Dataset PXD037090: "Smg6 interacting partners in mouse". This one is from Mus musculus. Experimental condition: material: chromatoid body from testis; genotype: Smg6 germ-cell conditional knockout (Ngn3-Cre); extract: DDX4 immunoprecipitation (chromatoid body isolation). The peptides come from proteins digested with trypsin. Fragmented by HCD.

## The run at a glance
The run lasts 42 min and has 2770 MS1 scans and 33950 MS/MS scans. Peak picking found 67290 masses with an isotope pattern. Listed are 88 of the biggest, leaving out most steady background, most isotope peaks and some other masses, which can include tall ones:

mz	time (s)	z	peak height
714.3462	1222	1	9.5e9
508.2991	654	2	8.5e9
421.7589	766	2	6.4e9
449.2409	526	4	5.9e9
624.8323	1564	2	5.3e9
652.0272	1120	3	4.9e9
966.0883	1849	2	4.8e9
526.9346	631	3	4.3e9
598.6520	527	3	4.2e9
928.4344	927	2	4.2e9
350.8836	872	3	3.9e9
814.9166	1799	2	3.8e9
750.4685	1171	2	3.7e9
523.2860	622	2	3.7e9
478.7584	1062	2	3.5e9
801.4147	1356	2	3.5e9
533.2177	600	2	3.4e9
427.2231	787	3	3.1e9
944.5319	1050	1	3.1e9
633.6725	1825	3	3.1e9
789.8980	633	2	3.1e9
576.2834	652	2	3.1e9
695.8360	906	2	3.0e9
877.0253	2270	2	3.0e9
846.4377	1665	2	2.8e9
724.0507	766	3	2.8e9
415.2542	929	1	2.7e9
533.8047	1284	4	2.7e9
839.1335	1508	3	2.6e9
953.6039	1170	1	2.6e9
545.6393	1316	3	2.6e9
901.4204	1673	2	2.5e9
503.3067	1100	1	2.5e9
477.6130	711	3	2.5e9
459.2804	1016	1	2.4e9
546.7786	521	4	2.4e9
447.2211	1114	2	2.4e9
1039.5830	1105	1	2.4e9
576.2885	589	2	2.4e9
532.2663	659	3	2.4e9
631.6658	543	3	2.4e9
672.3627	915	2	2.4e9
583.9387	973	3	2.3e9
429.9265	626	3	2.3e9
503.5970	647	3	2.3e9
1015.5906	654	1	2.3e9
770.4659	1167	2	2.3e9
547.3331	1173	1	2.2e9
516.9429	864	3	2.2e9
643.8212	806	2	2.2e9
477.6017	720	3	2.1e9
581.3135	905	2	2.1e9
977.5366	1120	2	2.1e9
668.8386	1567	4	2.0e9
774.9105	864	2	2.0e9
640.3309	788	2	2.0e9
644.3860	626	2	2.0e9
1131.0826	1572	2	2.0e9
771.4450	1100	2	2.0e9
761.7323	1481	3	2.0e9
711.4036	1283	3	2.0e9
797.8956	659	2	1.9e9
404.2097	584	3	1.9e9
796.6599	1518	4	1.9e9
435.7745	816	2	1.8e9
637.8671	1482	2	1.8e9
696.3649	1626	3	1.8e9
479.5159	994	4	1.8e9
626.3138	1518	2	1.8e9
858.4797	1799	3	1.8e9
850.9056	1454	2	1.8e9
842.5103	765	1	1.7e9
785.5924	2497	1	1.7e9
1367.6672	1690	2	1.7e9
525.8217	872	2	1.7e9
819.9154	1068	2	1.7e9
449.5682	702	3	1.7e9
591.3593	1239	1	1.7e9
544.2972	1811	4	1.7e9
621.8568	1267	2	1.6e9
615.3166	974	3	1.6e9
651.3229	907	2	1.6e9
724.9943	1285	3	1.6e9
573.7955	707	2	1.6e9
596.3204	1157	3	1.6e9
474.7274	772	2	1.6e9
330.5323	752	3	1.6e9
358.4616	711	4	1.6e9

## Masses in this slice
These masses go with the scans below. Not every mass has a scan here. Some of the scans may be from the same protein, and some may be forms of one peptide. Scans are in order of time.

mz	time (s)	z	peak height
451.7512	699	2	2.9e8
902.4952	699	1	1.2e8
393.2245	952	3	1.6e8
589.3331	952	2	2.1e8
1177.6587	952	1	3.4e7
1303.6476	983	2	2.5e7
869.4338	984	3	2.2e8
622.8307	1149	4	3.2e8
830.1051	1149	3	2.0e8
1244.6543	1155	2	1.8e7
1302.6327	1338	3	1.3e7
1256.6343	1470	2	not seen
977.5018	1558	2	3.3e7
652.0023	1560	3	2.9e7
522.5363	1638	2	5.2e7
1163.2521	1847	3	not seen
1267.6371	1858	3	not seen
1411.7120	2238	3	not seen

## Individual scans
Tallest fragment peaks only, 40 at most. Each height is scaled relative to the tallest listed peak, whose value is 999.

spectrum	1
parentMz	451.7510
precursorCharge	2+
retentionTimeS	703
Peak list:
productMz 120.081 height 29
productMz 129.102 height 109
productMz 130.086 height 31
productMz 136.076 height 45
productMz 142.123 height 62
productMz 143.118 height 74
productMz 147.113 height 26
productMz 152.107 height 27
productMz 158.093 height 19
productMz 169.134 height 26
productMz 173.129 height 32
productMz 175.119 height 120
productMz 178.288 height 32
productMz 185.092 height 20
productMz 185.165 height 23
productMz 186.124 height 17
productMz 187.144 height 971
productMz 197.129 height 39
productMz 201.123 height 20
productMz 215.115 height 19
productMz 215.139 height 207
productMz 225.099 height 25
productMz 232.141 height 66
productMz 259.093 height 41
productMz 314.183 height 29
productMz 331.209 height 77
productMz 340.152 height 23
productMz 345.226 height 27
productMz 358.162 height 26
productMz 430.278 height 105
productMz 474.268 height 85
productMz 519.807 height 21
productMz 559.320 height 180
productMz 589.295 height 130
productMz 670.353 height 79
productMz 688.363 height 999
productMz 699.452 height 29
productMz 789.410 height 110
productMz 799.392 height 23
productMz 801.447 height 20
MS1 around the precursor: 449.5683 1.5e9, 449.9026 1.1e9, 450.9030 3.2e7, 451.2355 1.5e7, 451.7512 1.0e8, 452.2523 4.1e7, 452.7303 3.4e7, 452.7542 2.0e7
Fragment ions:
- y1-NH3, 158.093
- y1, 175.119
- a2, 187.144
- b2-H2O, 197.129
- y2-NH3, 215.115
- b2, 215.139
- y2, 232.141
- internal-EE, 259.093
- y3-NH3, 314.183
- y3, 331.209
- internal-EEV-H2O, 340.152
- internal-EEV, 358.162
- y4, 430.278
- y5, 559.320
- y6-H2O, 670.353
- y6, 688.363
- y7, 801.447
Candidate peptides: {"TIEEVVGR": "secure"}

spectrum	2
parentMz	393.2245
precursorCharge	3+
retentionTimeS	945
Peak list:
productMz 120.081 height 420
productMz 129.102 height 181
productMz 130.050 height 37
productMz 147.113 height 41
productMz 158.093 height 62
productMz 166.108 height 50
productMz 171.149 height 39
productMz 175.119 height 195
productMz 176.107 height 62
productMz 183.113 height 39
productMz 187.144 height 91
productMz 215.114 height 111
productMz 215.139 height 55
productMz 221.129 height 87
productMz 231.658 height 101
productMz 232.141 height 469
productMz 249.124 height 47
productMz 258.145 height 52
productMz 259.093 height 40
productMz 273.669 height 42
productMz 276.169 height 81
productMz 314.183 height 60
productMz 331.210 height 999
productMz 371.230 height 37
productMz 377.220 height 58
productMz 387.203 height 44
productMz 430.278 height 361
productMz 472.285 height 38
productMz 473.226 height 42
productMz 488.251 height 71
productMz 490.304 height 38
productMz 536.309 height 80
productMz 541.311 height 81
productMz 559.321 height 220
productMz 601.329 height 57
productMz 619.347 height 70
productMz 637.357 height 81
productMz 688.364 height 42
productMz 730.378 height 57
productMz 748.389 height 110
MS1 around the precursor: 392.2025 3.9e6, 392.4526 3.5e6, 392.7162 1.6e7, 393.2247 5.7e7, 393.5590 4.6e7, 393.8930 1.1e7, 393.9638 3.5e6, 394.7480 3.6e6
Compared with scan 1, this peptide measures about 275.16 Da heavier. Recurring here: that scan's y1, y2, y3, y4, y5 and y6. Moved by the same mass: scan 1's b2 to 490.304 (b4 here).
Fragment ions:
- imm. F, 120.081
- y1-NH3, 158.093
- y3(2+), 166.108
- y1, 175.119
- internal-TI-CO, 187.144
- y2-NH3, 215.114
- internal-TI, 215.139
- y2, 232.141
- internal-EE, 259.093
- b2, 276.169
- y3-NH3, 314.183
- y3, 331.210
- b3, 377.220
- y4, 430.278
- internal-TIEE, 473.226
- b4, 490.304
- y5-H2O, 541.311
- y5, 559.321
- b5, 619.347
- y6, 688.364
- b6-H2O, 730.378
- b6, 748.389
Candidate peptides: {"FKTIEEVVGR": "secure"}

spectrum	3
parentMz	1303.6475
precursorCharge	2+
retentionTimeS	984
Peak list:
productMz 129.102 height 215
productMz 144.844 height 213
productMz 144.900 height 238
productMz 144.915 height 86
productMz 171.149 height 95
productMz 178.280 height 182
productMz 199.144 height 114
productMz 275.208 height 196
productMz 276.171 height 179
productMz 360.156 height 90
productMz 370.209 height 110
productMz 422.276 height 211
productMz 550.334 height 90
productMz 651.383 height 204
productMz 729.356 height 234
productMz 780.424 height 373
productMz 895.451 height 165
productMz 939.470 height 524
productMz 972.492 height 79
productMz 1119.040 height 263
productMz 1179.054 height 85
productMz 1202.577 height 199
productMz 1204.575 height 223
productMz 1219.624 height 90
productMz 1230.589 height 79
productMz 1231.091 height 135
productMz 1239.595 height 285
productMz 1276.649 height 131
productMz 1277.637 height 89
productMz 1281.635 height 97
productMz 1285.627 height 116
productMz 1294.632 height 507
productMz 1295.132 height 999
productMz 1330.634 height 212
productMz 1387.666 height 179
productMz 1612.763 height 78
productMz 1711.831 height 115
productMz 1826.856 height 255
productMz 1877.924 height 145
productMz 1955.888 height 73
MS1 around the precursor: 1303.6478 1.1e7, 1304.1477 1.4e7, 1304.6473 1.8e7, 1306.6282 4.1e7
Fragment ions:
- y1-H2O, 129.102
- a2, 171.149
- b2, 199.144
- y2, 275.208
- internal-FK, 276.171
- internal-PFD, 360.156
- b4, 370.209
- y3, 422.276
- y4, 550.334
- y5, 651.383
- b7, 729.356
- y6, 780.424
- y7, 895.451
- y16(2+), 939.470
- b9, 972.492
- y19(2+), 1119.040
- b11, 1202.577
- y21(2+), 1204.575
- y10, 1219.624
- b22(2+), 1230.589
- b22(2+) 13C, 1231.091
- y11, 1276.649
- prec-H2O(2+), 1294.632
- prec-NH3(2+), 1295.132
- b12, 1330.634
- b13, 1387.666
- b15, 1612.763
- b16, 1711.831
- b17, 1826.856
- y16, 1877.924
- b18, 1955.888
Candidate peptides: {"VVGNPFDSRTEQGPQVDETQFKK": "secure"}

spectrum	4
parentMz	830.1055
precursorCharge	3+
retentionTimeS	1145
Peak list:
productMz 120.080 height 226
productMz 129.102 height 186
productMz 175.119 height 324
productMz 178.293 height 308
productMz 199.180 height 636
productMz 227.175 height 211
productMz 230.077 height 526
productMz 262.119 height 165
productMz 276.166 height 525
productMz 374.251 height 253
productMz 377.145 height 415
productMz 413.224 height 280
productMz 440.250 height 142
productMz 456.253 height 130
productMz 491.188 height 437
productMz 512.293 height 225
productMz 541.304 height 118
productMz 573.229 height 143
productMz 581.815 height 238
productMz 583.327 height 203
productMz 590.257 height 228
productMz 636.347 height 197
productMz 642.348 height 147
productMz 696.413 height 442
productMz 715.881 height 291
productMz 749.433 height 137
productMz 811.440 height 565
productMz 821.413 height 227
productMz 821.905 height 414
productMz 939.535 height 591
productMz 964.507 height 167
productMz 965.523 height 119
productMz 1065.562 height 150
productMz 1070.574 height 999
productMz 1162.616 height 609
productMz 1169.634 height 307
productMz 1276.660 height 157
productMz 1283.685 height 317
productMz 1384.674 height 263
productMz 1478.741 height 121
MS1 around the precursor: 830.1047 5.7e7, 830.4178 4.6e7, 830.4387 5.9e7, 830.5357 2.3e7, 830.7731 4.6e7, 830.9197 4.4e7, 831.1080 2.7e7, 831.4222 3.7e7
Fragment ions:
- imm. F, 120.080
- y1, 175.119
- a2, 199.180
- b2, 227.175
- y3, 374.251
- b9(2+), 456.253
- b6, 541.304
- y10(2+), 581.815
- y5, 636.347
- y6, 749.433
- y8, 964.507
- y9, 1065.562
- y10, 1162.616
- y11, 1276.660
- y13, 1478.741
Candidate peptides: {"LIGDAAKNQVAMNPTNTIFDAKR": "secure"}

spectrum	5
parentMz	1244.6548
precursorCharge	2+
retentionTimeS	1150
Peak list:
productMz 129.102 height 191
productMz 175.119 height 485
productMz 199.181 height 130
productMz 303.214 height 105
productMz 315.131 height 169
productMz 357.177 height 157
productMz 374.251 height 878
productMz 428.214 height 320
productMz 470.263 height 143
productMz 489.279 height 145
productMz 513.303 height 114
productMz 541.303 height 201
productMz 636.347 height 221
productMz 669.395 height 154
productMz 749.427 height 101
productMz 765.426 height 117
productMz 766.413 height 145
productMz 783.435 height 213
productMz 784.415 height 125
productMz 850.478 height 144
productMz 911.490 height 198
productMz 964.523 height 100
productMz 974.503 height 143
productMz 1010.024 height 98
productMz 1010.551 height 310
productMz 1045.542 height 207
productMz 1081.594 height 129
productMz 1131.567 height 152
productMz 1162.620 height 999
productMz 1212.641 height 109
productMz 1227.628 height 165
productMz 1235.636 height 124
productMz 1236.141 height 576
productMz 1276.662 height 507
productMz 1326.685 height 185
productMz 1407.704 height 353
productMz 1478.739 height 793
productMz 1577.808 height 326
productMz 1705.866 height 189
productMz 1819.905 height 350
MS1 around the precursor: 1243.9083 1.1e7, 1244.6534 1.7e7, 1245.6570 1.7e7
Same neutral mass as scan 4, at another charge and at about the same time. Shared peaks include that scan's y1, y3, y5, y6, y8, y10, y11 and y13.
Fragment ions:
- y1, 175.119
- a2, 199.181
- y2, 303.214
- internal-GDAA, 315.131
- internal-IGDA, 357.177
- y3, 374.251
- b5, 470.263
- y4, 489.279
- a6, 513.303
- b6, 541.303
- y5, 636.347
- b7, 669.395
- y6, 749.427
- b8-H2O, 765.426
- b8-NH3, 766.413
- b8, 783.435
- y7, 850.478
- b9, 911.490
- y8, 964.523
- y17(2+), 974.503
- y18(2+), 1010.024
- y19(2+), 1045.542
- b11, 1081.594
- y21(2+), 1131.567
- y10, 1162.620
- b12, 1212.641
- prec-H2O(2+), 1235.636
- prec-NH3(2+), 1236.141
- y11, 1276.662
- b13, 1326.685
- y12, 1407.704
- y13, 1478.739
- y14, 1577.808
- y15, 1705.866
- y16, 1819.905
Candidate peptides: {"LIGDAAKNQVAMNPTNTIFDAKR": "secure"}

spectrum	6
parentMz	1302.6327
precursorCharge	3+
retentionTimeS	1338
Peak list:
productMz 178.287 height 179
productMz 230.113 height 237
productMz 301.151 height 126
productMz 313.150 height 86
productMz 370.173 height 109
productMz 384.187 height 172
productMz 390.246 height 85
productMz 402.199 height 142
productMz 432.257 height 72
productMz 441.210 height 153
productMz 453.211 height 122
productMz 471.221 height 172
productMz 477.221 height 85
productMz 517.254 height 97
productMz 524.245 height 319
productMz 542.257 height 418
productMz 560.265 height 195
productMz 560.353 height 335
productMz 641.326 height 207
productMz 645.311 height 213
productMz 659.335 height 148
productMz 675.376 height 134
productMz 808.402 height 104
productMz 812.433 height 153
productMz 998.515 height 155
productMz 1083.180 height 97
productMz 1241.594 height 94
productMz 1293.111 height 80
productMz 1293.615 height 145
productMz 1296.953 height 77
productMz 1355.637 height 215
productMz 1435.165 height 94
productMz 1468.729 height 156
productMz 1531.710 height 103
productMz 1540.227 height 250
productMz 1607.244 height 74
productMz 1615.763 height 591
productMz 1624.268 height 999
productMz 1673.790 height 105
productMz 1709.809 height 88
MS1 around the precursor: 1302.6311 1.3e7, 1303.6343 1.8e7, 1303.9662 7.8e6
Fragment ions:
- b3, 230.113
- b4, 301.151
- b5-H2O, 384.187
- y3, 390.246
- b5, 402.199
- b6-H2O, 471.221
- internal-PNHQ, 477.221
- internal-PAPNH, 517.254
- b7-H2O, 542.257
- b7, 560.265
- y5, 560.353
- b8-H2O, 641.326
- internal-PAPNHQ, 645.311
- b8, 659.335
- y6, 675.376
- y13(2+), 808.402
- y7, 812.433
- y8, 998.515
- y10, 1241.594
- y21-H2O(2+), 1293.111
- y21-NH3(2+), 1293.615
- prec-NH3(3+), 1296.953
- y11, 1355.637
- y12, 1468.729
- y25-NH3(2+), 1531.710
- y25(2+), 1540.227
- b29-H2O(2+), 1607.244
- y27-NH3(2+), 1615.763
- y27(2+), 1624.268
- b30(2+), 1673.790
Candidate peptides: {"SAAATSAVPAPNHQPEVFC(+57.02)NQIFINNEWHDAVSRK": "probable"}

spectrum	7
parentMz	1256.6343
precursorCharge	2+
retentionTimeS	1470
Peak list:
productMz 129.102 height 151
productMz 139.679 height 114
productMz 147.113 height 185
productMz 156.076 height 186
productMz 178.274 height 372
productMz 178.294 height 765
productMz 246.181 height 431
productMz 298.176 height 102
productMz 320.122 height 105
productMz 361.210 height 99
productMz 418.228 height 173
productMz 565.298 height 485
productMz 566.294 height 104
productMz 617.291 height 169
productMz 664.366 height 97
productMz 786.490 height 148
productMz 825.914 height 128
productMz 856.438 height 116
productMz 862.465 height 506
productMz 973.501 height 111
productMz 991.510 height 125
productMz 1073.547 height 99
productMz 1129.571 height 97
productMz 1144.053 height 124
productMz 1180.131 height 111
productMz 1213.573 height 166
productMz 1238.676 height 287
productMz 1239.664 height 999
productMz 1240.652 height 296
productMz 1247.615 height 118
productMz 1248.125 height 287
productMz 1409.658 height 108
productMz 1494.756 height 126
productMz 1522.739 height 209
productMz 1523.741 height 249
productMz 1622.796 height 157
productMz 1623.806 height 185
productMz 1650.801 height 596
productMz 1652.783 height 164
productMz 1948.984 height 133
Fragment ions:
- y1-H2O, 129.102
- y1, 147.113
- y2, 246.181
- internal-PTV, 298.176
- internal-FGD, 320.122
- y3, 361.210
- y4, 418.228
- y5, 565.298
- internal-PTVFGD, 617.291
- y6, 664.366
- b16(2+), 825.914
- y8, 862.465
- y9-NH3, 973.501
- prec-NH3(2+), 1248.125
- b14, 1409.658
- a15, 1494.756
- b15, 1522.739
- b15 13C, 1523.741
- b16, 1650.801
Candidate peptides: {"LLC(+57.02)GGGAAADRGYFIQPTVFGDVK": "probable"}

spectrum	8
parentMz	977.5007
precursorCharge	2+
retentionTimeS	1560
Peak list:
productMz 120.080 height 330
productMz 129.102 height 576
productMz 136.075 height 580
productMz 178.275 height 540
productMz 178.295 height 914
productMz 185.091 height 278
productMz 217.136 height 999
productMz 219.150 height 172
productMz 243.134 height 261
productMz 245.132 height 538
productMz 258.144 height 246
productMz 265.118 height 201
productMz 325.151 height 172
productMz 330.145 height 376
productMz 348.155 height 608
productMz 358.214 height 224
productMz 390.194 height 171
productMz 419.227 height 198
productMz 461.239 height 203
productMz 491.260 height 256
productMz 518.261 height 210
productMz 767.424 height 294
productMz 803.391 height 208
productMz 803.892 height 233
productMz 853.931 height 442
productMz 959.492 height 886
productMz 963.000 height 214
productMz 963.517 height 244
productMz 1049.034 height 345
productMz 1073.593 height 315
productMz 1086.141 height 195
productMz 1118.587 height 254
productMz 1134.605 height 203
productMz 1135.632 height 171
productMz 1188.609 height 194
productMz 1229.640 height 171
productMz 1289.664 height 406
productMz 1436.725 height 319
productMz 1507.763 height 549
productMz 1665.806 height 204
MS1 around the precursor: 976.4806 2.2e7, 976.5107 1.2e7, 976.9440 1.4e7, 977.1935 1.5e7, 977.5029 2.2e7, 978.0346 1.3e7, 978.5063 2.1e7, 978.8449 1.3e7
Fragment ions:
- imm. F, 120.080
- y1-H2O, 129.102
- imm. Y, 136.075
- b2, 185.091
- b3-H2O, 330.145
- b3, 348.155
- internal-VAFT, 419.227
- y5, 461.239
- b5, 518.261
- y10, 1073.593
- y11, 1188.609
- y12, 1289.664
- y13, 1436.725
- y14, 1507.763
- b15, 1665.806
Candidate peptides: {"PSYVAFTDTERLIGDAAK": "secure"}

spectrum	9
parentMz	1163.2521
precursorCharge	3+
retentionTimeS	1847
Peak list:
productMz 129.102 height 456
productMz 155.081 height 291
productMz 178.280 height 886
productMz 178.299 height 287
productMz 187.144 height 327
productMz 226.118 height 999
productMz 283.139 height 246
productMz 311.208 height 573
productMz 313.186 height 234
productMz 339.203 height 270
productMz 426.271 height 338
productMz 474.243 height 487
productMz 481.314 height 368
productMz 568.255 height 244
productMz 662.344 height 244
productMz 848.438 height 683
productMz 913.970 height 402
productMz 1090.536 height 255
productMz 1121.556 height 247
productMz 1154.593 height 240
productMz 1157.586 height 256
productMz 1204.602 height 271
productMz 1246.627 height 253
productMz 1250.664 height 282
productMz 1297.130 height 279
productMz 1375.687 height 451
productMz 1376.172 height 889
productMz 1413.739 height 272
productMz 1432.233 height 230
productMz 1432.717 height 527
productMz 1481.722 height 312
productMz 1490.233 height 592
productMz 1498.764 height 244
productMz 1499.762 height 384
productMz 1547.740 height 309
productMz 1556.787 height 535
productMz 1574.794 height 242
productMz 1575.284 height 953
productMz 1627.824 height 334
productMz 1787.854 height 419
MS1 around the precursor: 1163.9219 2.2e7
Fragment ions:
- b2, 155.081
- b3, 226.118
- a4, 311.208
- b4, 339.203
- y4, 474.243
- y16(2+), 913.970
- y20(2+), 1121.556
- prec-NH3(3+), 1157.586
- b13, 1246.627
- y23(2+), 1297.130
- y25(2+), 1376.172
- y13, 1413.739
- y26(2+), 1432.717
- y27-NH3(2+), 1481.722
- y27(2+), 1490.233
- b29-H2O(2+), 1498.764
- y29(2+), 1575.284
Candidate peptides: {"GPAIGIDLGTTYSC(+57.02)VGVFQ(+0.98)HGKVEIIANDQGNR": "favoured", "GPAIGIDLGTTYSC(+57.02)VGVFQHGKVEIIAN(+0.98)DQGNR": "outside chance"}

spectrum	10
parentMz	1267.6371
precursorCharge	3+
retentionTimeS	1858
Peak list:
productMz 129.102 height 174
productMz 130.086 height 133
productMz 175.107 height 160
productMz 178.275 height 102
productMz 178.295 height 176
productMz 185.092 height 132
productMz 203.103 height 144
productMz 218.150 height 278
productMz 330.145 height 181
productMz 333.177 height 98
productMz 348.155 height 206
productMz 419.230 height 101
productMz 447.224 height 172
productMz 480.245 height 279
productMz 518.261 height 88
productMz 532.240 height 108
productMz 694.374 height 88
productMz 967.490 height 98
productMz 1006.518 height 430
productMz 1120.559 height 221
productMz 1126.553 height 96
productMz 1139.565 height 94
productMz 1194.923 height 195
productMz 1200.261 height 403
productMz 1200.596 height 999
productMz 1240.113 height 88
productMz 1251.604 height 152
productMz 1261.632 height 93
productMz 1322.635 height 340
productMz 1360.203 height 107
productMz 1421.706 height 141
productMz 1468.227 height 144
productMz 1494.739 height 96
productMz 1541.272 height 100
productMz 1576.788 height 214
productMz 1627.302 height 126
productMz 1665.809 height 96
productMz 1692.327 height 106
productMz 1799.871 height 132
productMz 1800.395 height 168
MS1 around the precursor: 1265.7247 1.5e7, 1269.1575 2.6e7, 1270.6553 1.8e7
Fragment ions:
- y1-H2O, 129.102
- y1-NH3, 130.086
- a2, 175.107
- b2-H2O, 185.092
- b2, 203.103
- y2, 218.150
- internal-PSY-H2O, 330.145
- y3, 333.177
- internal-PSY, 348.155
- internal-VAFT, 419.230
- internal-PSYV, 447.224
- y4, 480.245
- internal-PSYVA, 518.261
- b5-H2O, 532.240
- y6, 694.374
- y18(2+), 967.490
- y9, 1006.518
- y10, 1120.559
- b21(2+), 1126.553
- y33(3+), 1200.261
- y33(3+) 13C, 1200.596
- b23(2+), 1240.113
- y11, 1251.604
- prec-H2O(3+), 1261.632
- y12, 1322.635
- y13, 1421.706
- y28(2+), 1541.272
- y29(2+), 1576.788
- y33(2+), 1799.871
Candidate peptides: {"TTPSYVAFTDTERLIGDAAKNQVAMNPTNTIFDAK": "probable"}

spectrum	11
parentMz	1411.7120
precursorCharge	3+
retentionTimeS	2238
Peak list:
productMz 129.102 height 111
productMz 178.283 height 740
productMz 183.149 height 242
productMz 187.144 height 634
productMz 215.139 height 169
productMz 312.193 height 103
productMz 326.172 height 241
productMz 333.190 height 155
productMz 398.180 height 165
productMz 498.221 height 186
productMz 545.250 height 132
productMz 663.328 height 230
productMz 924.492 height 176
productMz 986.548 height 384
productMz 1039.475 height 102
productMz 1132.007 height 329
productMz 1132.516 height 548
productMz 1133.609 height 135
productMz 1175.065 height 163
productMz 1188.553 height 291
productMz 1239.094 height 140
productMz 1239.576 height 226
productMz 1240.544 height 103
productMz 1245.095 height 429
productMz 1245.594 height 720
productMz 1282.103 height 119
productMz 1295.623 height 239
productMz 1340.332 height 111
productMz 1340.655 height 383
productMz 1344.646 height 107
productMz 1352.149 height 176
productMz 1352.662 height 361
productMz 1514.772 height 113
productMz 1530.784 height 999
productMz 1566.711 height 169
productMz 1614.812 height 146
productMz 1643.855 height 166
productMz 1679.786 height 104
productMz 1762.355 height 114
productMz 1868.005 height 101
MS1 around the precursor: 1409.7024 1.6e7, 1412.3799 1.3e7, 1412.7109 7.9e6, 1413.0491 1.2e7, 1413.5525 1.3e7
Fragment ions:
- y1-H2O, 129.102
- a2, 187.144
- b2, 215.139
- b3, 312.193
- internal-PID, 326.172
- y2, 333.190
- internal-PWN, 398.180
- internal-PIDGD, 498.221
- internal-PWNF, 545.250
- y5, 663.328
- y8, 986.548
- y9, 1133.609
- b21(2+), 1175.065
- b22(2+), 1239.094
- b23(2+), 1295.623
- y34(3+), 1340.332
- y34(3+) 13C, 1340.655
- b24(2+), 1352.149
- y12, 1530.784
- y13, 1643.855
- y15-NH3, 1868.005
Candidate peptides: {"TIPIDGDFFSYTRHEPVGVC(+57.02)GQIIPWNFPLLMQAWK": "probable"}

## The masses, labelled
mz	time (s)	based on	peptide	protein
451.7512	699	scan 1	TIEEVVGR	Aldh2
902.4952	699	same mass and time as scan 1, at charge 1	TIEEVVGR	Aldh2
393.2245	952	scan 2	FKTIEEVVGR	Aldh2
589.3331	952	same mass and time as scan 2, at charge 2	FKTIEEVVGR	Aldh2
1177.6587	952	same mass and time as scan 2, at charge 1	FKTIEEVVGR	Aldh2
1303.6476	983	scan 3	VVGNPFDSRTEQGPQVDETQFKK	Aldh2
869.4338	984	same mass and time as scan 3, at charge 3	VVGNPFDSRTEQGPQVDETQFKK	Aldh2
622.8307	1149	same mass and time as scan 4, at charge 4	LIGDAAKNQVAMNPTNTIFDAKR	Hspa2
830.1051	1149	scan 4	LIGDAAKNQVAMNPTNTIFDAKR	Hspa2
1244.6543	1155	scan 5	LIGDAAKNQVAMNPTNTIFDAKR	Hspa2
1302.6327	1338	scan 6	SAAATSAVPAPNHQPEVFC(+57.02)NQIFINNEWHDAVSRK	Aldh2
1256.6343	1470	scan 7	LLC(+57.02)GGGAAADRGYFIQPTVFGDVK	Aldh2
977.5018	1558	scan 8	PSYVAFTDTERLIGDAAK	Hspa2 (or a close relative)
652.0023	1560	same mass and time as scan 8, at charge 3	PSYVAFTDTERLIGDAAK	Hspa2 (or a close relative)
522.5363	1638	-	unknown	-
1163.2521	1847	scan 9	GPAIGIDLGTTYSC(+57.02)VGVFQ(+0.98)HGKVEIIANDQGNR (site uncertain)	Hspa2
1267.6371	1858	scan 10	TTPSYVAFTDTERLIGDAAKNQVAMNPTNTIFDAK	Hspa2
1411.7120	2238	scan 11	TIPIDGDFFSYTRHEPVGVC(+57.02)GQIIPWNFPLLMQAWK	Aldh2

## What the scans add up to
- Scans 1, 2, 3, 6, 7 and 11: 6 peptides of Aldehyde dehydrogenase, mitochondrial (Aldh2, P47738). These scans cover residues 20-54, 162-197, 349-371, 386-409 and 429-438 of its 519 residues.
- Scans 4, 5, 8, 9 and 10: 4 peptides of Heat shock-related 70 kDa protein 2 (Hspa2, P17156). These scans cover residues 5-73 of its 633 residues. 1 of the peptides could also come from a close relative.